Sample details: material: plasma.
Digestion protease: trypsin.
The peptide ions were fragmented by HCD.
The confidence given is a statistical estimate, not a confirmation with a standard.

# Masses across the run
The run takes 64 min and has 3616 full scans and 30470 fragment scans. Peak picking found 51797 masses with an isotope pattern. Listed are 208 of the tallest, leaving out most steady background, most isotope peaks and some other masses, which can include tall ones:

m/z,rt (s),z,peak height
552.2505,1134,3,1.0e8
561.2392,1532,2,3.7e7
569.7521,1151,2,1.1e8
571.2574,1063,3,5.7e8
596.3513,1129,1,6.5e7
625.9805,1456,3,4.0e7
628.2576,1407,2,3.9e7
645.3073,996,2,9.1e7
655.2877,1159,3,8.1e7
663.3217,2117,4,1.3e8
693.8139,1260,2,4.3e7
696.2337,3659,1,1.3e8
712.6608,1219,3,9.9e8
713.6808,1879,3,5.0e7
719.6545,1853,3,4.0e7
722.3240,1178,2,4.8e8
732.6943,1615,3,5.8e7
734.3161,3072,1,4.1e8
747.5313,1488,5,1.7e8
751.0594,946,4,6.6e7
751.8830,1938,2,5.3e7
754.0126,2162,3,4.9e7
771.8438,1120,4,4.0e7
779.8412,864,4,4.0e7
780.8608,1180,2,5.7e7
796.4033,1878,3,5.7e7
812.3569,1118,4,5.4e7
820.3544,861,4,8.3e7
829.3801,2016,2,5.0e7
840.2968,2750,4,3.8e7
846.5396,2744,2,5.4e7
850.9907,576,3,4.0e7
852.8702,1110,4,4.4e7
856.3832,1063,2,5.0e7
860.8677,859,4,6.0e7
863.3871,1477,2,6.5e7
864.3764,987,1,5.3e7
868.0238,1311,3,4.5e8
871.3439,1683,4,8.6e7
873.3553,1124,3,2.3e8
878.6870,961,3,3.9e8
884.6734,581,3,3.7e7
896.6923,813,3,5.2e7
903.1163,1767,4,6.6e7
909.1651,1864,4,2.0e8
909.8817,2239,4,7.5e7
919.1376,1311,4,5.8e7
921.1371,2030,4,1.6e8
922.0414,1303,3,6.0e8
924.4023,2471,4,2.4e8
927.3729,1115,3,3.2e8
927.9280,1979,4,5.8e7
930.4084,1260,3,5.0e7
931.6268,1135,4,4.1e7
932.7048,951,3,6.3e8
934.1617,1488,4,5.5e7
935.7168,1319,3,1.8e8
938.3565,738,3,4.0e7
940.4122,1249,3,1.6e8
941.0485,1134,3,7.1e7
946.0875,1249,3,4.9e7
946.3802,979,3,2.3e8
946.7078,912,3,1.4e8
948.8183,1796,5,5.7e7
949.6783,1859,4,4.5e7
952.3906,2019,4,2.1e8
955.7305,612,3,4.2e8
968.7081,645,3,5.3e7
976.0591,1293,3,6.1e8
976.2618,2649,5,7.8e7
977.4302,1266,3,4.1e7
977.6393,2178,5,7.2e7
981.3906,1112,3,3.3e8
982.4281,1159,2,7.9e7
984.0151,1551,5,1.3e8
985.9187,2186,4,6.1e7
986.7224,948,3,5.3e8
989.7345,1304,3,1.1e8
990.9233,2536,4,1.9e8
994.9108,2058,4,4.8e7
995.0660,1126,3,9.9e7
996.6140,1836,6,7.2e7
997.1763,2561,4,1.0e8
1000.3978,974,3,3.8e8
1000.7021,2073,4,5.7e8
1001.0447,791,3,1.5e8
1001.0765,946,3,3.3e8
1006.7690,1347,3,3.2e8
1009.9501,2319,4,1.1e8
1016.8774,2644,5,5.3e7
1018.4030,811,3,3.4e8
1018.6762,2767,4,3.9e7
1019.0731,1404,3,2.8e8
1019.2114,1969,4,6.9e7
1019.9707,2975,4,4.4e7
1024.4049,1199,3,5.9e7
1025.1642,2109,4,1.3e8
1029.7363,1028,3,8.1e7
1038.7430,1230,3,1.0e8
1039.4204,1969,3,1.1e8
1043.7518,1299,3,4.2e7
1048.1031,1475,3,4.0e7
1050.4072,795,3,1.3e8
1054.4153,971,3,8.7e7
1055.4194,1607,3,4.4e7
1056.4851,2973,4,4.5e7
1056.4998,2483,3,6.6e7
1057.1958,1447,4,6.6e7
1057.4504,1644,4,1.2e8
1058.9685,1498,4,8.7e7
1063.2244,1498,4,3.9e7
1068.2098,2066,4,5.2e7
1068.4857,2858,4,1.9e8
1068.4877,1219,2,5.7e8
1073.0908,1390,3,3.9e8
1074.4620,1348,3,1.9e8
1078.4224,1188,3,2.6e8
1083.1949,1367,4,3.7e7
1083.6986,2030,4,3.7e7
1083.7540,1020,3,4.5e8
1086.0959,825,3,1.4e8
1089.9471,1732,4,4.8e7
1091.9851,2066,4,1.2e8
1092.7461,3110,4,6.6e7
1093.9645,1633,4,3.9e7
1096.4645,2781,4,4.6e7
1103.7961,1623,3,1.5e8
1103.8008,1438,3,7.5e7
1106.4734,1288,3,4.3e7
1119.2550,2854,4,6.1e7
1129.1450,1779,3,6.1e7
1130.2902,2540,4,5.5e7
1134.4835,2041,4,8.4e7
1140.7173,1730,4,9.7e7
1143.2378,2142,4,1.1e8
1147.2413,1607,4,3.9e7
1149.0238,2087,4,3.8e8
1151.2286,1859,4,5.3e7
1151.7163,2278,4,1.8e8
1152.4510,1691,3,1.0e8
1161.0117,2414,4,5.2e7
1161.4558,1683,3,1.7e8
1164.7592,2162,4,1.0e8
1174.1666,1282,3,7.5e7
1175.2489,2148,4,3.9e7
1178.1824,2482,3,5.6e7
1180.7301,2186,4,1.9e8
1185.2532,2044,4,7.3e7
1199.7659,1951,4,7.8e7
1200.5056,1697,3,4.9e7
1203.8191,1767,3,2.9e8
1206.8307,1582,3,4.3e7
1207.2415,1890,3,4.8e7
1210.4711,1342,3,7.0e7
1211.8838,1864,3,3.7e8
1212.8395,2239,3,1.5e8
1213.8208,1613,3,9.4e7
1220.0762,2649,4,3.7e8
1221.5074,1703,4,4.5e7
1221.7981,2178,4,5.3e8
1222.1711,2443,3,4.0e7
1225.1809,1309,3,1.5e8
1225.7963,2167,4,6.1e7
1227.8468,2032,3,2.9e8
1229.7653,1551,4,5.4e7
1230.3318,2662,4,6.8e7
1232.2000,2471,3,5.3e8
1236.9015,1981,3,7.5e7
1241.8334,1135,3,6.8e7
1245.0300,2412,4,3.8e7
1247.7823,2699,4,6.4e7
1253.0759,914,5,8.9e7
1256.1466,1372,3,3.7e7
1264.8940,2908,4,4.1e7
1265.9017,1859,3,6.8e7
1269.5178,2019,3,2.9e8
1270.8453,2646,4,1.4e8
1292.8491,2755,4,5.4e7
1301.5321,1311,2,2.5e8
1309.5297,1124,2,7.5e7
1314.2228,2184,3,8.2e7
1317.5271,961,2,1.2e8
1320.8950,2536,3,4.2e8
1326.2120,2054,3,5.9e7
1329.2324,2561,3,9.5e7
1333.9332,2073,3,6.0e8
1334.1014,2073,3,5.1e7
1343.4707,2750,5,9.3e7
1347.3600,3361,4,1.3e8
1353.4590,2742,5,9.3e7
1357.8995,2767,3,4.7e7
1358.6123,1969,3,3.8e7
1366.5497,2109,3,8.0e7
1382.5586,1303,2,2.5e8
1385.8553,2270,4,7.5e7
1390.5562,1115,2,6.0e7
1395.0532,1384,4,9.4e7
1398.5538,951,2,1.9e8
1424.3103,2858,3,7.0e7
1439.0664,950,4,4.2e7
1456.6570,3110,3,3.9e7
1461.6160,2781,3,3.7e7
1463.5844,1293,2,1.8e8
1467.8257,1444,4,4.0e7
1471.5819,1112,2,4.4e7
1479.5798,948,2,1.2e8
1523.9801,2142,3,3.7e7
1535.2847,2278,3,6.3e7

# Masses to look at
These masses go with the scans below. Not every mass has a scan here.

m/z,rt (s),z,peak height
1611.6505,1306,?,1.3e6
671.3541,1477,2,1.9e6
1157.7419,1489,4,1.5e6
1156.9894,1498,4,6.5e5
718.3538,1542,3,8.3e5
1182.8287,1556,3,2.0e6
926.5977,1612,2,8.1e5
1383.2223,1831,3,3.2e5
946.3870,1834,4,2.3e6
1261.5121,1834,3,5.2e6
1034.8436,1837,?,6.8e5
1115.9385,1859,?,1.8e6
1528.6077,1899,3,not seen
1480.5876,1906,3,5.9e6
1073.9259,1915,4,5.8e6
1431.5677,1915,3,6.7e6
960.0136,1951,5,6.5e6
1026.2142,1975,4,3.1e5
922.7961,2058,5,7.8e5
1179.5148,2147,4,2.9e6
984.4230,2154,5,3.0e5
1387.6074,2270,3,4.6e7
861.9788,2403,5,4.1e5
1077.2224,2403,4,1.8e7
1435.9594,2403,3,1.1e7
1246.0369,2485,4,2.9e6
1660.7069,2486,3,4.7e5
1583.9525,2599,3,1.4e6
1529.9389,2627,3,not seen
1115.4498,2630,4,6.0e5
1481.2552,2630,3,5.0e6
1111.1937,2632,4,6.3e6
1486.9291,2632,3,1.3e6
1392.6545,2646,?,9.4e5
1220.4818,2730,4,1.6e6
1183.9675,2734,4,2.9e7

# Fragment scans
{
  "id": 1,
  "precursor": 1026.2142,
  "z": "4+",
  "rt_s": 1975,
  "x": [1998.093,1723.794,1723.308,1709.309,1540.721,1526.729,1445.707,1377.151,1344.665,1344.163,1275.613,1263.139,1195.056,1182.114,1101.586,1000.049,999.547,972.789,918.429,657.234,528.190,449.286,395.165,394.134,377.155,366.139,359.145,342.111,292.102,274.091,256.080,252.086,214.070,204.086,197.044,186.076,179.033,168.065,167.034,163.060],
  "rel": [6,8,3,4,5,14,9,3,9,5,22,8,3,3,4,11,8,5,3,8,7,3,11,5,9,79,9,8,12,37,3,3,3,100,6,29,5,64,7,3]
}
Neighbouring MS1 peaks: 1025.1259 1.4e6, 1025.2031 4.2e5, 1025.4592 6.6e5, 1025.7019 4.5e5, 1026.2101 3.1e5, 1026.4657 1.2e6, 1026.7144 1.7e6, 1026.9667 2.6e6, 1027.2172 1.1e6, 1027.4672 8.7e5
Explained peaks: -
Best hit: not identified

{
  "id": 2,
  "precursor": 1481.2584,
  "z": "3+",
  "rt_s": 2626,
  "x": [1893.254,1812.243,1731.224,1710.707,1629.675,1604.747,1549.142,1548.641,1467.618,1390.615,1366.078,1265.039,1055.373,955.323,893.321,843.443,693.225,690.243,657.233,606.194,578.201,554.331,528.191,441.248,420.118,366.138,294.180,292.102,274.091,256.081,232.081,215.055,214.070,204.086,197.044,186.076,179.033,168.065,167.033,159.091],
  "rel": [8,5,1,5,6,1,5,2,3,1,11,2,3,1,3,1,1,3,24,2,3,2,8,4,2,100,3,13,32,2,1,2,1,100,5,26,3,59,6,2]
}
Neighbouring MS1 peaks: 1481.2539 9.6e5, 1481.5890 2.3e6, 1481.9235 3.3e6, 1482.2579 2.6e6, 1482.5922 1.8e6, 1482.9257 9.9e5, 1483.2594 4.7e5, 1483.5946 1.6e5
Explained peaks: y2 +FK at 294.180, y3 +F at 441.248, y4 +L at 554.331, y7 +GTM at 843.443, b4 at 420.118, b5 +W at 606.194, b6 +S at 693.225, b8 +FD at 955.323, a5 at 578.201, oxonium HexNAc-2H2O at 168.065, oxonium HexNAc-H2O at 186.076, oxonium HexNAc at 204.086, oxonium NeuAc-H2O at 274.091, oxonium NeuAc at 292.102, oxonium HexHexNAc at 366.138, oxonium Hex2HexNAc at 528.191, oxonium HexHexNAcNeuAc at 657.233, Y1²⁺ at 1366.078, Y2²⁺ at 1467.618, Y3²⁺ at 1548.641, Y4²⁺ at 1629.675, Y5²⁺ at 1710.707, imm. W at 159.091, Y3²⁺ 13C at 1549.142
Best hit: C[+57.0215]SDGWSFDATTLDDN[+1913.6770]GTMLFFK, 90%

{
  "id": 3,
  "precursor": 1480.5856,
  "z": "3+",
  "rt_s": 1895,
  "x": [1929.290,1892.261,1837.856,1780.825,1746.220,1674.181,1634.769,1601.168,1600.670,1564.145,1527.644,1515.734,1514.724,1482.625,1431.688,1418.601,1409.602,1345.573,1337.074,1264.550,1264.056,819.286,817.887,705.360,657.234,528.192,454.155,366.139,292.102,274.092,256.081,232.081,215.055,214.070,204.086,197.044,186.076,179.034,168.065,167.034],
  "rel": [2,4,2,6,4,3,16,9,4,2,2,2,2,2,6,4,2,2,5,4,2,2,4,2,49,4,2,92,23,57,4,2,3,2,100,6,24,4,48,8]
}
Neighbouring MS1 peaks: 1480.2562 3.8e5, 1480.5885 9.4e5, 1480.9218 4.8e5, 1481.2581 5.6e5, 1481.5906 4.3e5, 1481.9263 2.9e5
Explained peaks: -
Best hit: no confident match

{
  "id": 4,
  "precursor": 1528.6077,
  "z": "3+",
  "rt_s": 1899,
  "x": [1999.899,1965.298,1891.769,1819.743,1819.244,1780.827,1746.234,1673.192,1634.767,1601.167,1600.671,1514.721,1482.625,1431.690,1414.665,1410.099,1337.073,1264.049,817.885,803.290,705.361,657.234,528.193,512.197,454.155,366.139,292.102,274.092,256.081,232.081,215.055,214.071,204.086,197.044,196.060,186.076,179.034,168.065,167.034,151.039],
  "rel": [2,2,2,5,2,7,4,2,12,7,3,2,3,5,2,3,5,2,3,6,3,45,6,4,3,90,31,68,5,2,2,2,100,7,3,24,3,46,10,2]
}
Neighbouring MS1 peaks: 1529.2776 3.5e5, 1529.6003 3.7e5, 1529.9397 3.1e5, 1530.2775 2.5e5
Explained peaks: -
Best hit: not identified

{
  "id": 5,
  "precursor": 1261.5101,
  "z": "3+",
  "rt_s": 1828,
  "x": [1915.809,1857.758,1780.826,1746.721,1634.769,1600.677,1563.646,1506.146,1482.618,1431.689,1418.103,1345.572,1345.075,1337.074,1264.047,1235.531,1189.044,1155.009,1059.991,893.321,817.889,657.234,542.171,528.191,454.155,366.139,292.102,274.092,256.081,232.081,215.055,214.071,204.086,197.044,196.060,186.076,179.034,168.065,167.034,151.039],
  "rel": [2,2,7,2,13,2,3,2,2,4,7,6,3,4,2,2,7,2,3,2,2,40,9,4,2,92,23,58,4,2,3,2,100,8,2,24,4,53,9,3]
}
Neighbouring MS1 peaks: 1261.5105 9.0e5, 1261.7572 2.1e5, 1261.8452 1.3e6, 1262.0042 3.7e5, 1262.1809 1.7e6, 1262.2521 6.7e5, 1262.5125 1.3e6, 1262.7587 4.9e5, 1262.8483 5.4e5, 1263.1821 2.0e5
Explained peaks: -
Best hit: unassigned

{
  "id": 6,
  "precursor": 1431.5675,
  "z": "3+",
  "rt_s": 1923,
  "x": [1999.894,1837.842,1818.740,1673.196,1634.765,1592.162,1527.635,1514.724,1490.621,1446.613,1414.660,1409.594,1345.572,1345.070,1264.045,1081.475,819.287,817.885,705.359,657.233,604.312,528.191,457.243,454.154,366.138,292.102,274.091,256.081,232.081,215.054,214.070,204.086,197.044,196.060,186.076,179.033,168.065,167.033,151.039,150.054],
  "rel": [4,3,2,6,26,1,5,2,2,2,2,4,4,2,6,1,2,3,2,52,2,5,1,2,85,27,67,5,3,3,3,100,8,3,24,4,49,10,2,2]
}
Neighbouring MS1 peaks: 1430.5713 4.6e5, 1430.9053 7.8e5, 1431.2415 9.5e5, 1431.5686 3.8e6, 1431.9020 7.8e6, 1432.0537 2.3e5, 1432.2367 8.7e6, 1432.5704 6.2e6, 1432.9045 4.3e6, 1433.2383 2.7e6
Explained peaks: y3 +YFK at 457.243, y4 +F at 604.312, y5 +T at 705.359, oxonium HexNAc-2H2O at 168.065, oxonium HexNAc-H2O at 186.076, oxonium HexNAc at 204.086, oxonium NeuAc-H2O at 274.091, oxonium NeuAc at 292.102, oxonium HexHexNAc at 366.138, oxonium Hex2HexNAc at 528.191, oxonium HexHexNAcNeuAc at 657.233, Y1²⁺ at 817.885, Y4²⁺ at 1081.475, Y1 at 1634.765, Y2 at 1837.842, Y3 at 1999.894
Best hit: LNAENN[+2861.0001]ATFYFK, 90%

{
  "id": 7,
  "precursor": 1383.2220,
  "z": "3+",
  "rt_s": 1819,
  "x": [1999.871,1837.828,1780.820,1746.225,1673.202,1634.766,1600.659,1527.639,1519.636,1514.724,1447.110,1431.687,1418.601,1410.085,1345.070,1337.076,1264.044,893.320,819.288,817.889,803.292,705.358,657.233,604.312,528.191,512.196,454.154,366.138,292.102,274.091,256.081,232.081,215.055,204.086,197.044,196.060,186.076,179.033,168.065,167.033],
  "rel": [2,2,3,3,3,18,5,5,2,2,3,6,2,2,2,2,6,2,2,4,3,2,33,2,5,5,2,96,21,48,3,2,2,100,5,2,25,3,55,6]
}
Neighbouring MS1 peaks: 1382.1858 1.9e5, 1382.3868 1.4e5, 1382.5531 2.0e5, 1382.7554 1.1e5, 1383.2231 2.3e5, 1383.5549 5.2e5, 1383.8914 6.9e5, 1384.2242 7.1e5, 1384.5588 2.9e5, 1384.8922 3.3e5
Explained peaks: -
Best hit: not identified

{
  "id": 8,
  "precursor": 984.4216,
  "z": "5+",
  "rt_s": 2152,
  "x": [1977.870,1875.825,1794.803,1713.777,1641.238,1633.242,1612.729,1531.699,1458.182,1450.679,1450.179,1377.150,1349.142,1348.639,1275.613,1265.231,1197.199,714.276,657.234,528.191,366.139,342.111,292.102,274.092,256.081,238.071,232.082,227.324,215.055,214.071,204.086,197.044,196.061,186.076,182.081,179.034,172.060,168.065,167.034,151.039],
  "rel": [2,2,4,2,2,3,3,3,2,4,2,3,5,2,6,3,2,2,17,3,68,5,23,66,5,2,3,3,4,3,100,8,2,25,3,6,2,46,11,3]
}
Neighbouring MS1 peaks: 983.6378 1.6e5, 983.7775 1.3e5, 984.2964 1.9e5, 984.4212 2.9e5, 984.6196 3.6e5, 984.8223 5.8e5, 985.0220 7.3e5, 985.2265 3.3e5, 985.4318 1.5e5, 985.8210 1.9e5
Explained peaks: -
Best hit: no confident match

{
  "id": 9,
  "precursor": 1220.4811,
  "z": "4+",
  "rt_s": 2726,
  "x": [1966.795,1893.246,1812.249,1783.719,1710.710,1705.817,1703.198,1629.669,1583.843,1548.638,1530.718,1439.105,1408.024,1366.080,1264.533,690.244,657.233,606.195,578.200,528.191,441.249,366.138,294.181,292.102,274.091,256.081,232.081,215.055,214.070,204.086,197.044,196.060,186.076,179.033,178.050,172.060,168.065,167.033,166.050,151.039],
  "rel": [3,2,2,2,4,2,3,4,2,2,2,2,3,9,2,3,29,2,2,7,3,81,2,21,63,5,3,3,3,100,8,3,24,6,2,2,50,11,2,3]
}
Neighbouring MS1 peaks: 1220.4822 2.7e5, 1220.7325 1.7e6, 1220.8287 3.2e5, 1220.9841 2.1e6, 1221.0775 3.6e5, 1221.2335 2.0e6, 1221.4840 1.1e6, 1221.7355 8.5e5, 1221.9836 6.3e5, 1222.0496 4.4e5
Explained peaks: -
Best hit: no confident match

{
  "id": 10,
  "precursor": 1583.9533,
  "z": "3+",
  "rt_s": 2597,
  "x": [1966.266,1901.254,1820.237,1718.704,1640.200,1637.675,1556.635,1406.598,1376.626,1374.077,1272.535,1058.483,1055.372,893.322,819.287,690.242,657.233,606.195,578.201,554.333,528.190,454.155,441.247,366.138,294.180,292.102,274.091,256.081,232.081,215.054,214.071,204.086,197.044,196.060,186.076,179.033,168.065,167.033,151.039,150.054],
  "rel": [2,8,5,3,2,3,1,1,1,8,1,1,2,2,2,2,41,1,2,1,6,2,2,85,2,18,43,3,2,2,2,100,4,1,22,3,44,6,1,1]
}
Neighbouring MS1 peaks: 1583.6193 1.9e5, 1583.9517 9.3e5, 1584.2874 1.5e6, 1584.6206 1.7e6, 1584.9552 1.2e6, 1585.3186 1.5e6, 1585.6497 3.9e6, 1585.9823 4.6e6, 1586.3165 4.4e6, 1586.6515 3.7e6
Explained peaks: -
Best hit: no reliable match

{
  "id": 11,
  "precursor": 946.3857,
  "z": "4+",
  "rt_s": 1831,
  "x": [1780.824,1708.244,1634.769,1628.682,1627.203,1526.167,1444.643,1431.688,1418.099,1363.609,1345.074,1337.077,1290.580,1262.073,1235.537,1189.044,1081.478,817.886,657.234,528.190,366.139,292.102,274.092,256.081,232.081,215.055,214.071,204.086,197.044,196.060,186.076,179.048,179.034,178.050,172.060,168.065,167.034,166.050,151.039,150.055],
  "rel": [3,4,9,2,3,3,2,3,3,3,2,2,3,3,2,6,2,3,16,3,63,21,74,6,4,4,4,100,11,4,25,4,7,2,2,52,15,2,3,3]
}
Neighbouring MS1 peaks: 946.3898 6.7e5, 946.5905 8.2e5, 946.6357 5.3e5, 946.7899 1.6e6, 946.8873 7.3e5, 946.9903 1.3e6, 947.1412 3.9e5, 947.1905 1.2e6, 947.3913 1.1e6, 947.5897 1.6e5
Explained peaks: -
Best hit: none found

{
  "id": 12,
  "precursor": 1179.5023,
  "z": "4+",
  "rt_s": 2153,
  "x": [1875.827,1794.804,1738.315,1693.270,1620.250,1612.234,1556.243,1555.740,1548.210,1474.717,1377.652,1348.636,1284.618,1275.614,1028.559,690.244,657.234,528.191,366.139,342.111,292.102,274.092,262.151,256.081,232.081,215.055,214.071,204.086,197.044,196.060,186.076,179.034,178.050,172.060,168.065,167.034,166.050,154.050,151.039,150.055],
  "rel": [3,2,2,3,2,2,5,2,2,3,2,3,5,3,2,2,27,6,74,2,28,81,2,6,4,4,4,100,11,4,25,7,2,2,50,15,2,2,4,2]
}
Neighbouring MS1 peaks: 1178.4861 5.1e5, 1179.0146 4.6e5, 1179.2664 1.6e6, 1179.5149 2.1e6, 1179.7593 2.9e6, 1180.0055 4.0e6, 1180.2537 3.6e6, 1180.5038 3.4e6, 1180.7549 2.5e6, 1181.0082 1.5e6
Explained peaks: -
Best hit: none found

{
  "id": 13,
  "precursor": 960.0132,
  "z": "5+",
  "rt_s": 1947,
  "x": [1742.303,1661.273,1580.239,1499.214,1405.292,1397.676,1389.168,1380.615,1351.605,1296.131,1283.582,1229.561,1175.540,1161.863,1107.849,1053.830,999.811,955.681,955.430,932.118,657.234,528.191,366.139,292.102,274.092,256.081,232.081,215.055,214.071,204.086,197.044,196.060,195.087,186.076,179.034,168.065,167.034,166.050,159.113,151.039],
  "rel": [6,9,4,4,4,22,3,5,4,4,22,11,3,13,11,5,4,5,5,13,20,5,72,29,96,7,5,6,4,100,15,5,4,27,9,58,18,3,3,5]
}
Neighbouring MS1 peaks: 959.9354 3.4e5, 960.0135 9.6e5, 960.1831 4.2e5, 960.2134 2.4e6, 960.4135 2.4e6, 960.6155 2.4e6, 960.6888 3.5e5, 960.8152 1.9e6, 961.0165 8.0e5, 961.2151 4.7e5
Explained peaks: -
Best hit: unknown

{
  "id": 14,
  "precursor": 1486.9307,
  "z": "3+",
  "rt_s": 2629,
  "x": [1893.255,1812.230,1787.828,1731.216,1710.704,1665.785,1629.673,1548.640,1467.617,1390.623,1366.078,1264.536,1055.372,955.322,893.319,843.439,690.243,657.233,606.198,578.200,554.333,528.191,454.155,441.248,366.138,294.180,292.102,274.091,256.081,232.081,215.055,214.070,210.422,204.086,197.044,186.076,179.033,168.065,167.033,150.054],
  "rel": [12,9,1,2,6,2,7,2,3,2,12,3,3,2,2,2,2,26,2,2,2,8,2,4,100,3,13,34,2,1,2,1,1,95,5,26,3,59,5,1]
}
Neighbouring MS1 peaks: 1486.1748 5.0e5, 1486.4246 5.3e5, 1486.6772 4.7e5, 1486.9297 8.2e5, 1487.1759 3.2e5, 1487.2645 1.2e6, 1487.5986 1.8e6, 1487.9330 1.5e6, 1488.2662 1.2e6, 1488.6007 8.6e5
Explained peaks: y2 +FK at 294.180, y3 +F at 441.248, y4 +L at 554.333, y7 +GTM at 843.439, b5 at 606.198, b8 +SFD at 955.322, a5 at 578.200, oxonium HexNAc-2H2O at 168.065, oxonium HexNAc-H2O at 186.076, oxonium HexNAc at 204.086, oxonium HexHexNAc at 366.138, oxonium Hex2HexNAc at 528.191, Y0²⁺ at 1264.536, Y1²⁺ at 1366.078, Y2²⁺ at 1467.617, Y3²⁺ at 1548.640, Y4²⁺ at 1629.673, Y5²⁺ at 1710.704
Best hit: C[+57.0215]SDGWSFDATTLDDNGTMLFFK carrying about 1931 Da of N-glycan of unsettled composition, 90%

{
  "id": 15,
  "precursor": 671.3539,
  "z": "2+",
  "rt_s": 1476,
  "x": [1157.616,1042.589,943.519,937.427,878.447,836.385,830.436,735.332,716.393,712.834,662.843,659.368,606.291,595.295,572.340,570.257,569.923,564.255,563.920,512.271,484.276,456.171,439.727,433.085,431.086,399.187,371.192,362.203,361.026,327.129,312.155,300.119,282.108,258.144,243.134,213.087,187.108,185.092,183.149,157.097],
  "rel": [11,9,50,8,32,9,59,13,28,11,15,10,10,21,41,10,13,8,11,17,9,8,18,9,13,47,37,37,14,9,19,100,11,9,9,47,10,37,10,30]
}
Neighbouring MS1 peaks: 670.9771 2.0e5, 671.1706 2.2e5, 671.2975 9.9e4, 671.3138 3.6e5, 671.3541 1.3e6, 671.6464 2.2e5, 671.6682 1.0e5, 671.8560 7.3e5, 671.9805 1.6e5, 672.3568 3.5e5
Explained peaks: y3 +SQK at 362.203, y5 +PI at 572.340, y6 +S at 659.368, y7 +G at 716.393, y8 +N at 830.436, y9 +I at 943.519, y10 +V at 1042.589, y11 +D at 1157.616, b2 +SP at 185.092, b3 +D at 300.119, b4 +V at 399.187, b5 +I at 512.271, y2-NH3 at 258.144, b3-H2O at 282.108, a2 at 157.097, a4 at 371.192, a5 at 484.276, precursor-NH3²⁺ at 662.843, internal PD at 213.087, internal PDV at 312.155
Best hit: SPDVINGSPISQK, 99%

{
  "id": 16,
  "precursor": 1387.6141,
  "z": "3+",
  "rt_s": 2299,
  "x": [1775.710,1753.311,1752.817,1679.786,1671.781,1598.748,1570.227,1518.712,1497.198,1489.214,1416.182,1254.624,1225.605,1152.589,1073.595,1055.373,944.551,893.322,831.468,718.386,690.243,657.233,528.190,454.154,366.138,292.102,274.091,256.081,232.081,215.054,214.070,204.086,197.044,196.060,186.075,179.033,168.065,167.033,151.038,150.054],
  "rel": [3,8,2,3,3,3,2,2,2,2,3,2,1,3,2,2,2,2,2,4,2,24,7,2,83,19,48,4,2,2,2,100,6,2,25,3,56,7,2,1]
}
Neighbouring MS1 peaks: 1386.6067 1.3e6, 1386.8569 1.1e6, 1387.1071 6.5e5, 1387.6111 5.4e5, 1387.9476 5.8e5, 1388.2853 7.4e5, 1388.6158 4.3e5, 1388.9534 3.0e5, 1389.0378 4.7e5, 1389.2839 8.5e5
Explained peaks: y6 at 718.386, y7 +I at 831.468, y8 +L at 944.551, y9 +E at 1073.595, oxonium HexNAc-2H2O at 168.065, oxonium HexNAc-H2O at 186.075, oxonium HexNAc at 204.086, oxonium NeuAc-H2O at 274.091, oxonium NeuAc at 292.102, oxonium HexHexNAc at 366.138, oxonium Hex2HexNAc at 528.190, oxonium HexHexNAcNeuAc at 657.233, Y1²⁺ at 1152.589, Y1+Fuc²⁺ at 1225.605, Y4²⁺ at 1416.182, Y5²⁺ at 1497.198
Best hit: VLSN[+2059.7349]NSDANLELINTWVAK, 90%

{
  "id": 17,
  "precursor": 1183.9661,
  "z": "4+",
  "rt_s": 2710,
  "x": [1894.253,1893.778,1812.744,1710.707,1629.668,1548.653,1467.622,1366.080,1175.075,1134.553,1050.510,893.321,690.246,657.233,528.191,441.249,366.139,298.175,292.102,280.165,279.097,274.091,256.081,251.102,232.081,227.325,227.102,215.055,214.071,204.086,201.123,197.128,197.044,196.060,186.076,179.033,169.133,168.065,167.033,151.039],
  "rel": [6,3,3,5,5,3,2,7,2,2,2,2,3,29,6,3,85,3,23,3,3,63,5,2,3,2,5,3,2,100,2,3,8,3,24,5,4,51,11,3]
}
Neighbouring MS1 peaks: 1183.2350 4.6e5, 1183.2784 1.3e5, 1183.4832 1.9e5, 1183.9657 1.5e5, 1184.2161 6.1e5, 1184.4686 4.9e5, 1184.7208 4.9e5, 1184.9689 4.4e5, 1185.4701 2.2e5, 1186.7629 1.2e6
Explained peaks: -
Best hit: unidentified

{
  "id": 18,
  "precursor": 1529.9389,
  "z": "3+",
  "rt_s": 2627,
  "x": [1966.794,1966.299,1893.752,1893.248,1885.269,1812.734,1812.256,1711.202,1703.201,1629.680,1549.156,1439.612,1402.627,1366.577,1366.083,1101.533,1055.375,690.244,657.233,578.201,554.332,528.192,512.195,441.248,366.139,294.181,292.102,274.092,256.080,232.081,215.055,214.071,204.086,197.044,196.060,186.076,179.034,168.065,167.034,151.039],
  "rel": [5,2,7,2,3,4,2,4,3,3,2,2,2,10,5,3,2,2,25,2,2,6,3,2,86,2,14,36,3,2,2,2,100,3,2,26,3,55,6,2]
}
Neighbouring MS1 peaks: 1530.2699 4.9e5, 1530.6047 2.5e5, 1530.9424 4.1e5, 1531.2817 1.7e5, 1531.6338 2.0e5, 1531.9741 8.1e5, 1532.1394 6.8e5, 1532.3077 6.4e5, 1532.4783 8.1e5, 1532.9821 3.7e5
Explained peaks: -
Best hit: no reliable match

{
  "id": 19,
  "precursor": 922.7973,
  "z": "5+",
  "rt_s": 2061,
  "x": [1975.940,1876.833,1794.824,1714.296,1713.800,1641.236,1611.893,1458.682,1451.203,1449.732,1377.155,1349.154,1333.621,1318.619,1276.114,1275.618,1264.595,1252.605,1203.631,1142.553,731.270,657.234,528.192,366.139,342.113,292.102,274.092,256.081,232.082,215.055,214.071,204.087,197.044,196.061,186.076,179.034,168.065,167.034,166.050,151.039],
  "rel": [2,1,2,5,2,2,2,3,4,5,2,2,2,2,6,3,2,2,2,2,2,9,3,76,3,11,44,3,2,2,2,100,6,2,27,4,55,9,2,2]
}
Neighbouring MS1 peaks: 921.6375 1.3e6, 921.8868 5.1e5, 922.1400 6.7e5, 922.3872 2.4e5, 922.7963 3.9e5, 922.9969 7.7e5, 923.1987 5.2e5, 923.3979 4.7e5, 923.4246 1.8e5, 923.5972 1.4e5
Explained peaks: -
Best hit: no reliable match

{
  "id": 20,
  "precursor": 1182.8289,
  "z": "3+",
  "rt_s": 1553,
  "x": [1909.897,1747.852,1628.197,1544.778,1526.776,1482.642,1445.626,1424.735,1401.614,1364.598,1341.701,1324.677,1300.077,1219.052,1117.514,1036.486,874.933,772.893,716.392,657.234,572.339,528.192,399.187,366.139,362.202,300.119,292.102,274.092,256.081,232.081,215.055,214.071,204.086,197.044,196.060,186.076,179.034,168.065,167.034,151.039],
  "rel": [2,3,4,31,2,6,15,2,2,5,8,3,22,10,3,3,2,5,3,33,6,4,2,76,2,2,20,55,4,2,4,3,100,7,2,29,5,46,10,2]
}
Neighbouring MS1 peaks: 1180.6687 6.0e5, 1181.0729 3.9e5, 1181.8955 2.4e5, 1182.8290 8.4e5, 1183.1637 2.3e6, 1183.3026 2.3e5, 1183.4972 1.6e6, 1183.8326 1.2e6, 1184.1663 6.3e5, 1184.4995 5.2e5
Explained peaks: y3 +SQK at 362.202, y5 +PI at 572.339, y7 +GS at 716.392, b3 +SPD at 300.119, b4 +V at 399.187, oxonium HexNAc-2H2O at 168.065, oxonium HexNAc-H2O at 186.076, oxonium HexNAc at 204.086, oxonium NeuAc-H2O at 274.092, oxonium NeuAc at 292.102, oxonium HexHexNAc at 366.139, oxonium Hex2HexNAc at 528.192, oxonium HexHexNAcNeuAc at 657.234, Y1²⁺ at 772.893, Y4²⁺ at 1036.486, Y5²⁺ at 1117.514, Y0 at 1341.701, Y1 at 1544.778, Y2 at 1747.852, Y3 at 1909.897
Best hit: SPDVIN[+2204.7724]GSPISQK, 90%

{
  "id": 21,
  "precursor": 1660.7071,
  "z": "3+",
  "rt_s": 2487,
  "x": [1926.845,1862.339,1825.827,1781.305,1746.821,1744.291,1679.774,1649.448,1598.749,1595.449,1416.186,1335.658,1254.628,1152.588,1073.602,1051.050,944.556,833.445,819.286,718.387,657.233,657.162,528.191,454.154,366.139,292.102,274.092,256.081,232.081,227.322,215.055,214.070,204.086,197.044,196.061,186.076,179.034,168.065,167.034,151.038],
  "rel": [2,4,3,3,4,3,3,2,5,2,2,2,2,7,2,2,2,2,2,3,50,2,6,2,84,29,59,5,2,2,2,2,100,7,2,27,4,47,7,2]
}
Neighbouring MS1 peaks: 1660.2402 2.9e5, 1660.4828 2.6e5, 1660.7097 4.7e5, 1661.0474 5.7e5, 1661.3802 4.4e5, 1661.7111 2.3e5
Explained peaks: -
Best hit: no peptide assigned

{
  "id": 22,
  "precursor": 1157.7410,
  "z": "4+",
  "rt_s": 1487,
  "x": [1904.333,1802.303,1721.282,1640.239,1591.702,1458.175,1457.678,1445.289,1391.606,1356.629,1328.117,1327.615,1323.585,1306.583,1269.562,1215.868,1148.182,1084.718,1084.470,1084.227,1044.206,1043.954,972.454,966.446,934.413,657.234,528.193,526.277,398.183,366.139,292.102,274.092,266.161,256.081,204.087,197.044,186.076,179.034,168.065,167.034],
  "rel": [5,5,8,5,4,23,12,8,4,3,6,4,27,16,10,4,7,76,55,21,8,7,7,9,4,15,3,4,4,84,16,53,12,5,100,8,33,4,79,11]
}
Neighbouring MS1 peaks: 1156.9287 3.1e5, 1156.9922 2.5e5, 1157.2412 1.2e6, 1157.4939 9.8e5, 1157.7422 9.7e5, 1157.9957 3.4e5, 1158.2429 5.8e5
Explained peaks: -
Best hit: none found

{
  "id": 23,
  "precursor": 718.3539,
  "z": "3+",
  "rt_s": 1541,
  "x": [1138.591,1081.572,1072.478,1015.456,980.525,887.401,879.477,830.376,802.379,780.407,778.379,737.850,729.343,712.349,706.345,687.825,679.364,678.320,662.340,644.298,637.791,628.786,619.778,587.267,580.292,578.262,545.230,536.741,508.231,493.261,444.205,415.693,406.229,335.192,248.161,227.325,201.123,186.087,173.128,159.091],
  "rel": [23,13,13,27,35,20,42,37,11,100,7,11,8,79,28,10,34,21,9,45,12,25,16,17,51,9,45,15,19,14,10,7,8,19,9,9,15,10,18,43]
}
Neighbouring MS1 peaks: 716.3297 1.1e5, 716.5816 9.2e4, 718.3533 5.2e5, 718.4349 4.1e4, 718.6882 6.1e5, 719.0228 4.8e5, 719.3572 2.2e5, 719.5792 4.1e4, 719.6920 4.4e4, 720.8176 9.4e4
Explained peaks: -
Best hit: no peptide assigned

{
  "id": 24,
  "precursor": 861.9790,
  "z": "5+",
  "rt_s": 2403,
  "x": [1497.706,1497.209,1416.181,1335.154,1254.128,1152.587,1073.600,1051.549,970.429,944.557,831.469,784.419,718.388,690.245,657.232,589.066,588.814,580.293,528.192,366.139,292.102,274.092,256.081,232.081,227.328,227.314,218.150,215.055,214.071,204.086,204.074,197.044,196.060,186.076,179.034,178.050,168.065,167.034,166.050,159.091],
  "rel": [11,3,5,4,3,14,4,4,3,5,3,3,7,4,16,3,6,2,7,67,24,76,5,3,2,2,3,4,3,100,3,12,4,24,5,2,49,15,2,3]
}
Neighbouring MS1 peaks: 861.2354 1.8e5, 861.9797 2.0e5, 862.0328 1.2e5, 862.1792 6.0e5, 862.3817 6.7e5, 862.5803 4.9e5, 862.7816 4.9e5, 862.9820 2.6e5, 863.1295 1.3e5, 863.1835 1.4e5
Explained peaks: y2 +AK at 218.150, y6 at 718.388, y7 +I at 831.469, y8 +L at 944.557, y9 +E at 1073.600, oxonium HexNAc-2H2O at 168.065, oxonium HexNAc-H2O at 186.076, oxonium HexNAc at 204.086, oxonium NeuAc-H2O at 274.092, oxonium NeuAc at 292.102, oxonium HexHexNAc at 366.139, oxonium Hex2HexNAc at 528.192, oxonium HexHexNAcNeuAc at 657.232, Y1²⁺ at 1152.587, Y2²⁺ at 1254.128, Y3²⁺ at 1335.154, Y4²⁺ at 1416.181, Y5²⁺ at 1497.209, imm. W at 159.091
Best hit: VLSN[+2204.7724]NSDANLELINTWVAK, 90%

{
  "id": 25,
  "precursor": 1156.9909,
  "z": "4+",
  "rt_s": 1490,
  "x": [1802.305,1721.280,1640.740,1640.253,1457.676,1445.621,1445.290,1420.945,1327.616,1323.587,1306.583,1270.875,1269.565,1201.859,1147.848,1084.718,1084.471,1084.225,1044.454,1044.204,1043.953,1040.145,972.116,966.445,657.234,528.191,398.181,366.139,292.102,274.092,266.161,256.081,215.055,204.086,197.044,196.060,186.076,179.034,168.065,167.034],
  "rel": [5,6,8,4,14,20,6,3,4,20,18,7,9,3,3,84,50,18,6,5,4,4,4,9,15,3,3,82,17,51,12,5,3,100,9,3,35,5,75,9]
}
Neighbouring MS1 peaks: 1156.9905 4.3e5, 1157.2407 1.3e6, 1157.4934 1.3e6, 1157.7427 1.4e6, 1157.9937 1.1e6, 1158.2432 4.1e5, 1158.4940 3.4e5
Explained peaks: -
Best hit: unidentified

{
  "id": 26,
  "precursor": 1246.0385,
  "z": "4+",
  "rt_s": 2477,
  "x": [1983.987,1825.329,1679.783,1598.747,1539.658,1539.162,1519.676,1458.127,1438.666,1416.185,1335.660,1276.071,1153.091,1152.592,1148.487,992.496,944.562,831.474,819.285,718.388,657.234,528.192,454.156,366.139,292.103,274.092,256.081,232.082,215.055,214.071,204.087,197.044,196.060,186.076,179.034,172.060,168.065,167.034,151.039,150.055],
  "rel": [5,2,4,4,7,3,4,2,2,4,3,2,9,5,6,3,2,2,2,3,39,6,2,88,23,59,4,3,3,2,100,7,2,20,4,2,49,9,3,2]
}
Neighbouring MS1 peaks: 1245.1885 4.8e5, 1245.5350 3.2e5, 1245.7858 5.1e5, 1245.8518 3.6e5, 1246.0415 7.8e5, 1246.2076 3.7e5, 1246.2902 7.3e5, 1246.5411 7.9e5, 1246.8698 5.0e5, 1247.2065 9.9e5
Explained peaks: -
Best hit: not identified

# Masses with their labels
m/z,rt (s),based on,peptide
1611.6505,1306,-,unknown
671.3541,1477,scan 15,SPDVINGSPISQK
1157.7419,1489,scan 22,unknown
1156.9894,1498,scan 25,unknown
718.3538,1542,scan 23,unknown
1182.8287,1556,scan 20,SPDVIN[+2204.7724]GSPISQK
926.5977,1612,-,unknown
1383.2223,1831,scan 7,unknown
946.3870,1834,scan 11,unknown
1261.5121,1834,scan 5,unknown
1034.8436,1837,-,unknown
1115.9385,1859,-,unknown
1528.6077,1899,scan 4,unknown
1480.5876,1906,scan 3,unknown
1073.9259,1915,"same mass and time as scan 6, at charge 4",LNAENN[+2861.0001]ATFYFK
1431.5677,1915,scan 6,LNAENN[+2861.0001]ATFYFK
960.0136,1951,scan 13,unknown
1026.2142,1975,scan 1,unknown
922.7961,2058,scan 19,unknown
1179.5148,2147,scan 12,unknown
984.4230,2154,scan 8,unknown
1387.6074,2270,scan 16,VLSN[+2059.7349]NSDANLELINTWVAK
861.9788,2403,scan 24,VLSN[+2204.7724]NSDANLELINTWVAK
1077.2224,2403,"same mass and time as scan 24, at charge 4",VLSN[+2204.7724]NSDANLELINTWVAK
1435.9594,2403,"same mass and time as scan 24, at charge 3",VLSN[+2204.7724]NSDANLELINTWVAK
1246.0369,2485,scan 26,unknown
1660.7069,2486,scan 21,unknown
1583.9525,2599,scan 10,unknown
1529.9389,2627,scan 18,unknown
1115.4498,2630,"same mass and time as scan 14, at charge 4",C[+57.0215]SDGWSFDATTLDDNGTMLFFK plus an N-glycan near 1931 Da; its composition is open
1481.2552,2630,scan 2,C[+57.0215]SDGWSFDATTLDDN[+1913.6770]GTMLFFK
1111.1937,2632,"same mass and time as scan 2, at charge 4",C[+57.0215]SDGWSFDATTLDDN[+1913.6770]GTMLFFK
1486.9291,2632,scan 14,"C[+57.0215]SDGWSFDATTLDDNGTMLFFK, glycosylated (about 1931 Da of glycan, composition uncertain)"
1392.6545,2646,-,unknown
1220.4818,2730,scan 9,unknown
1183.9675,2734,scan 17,unknown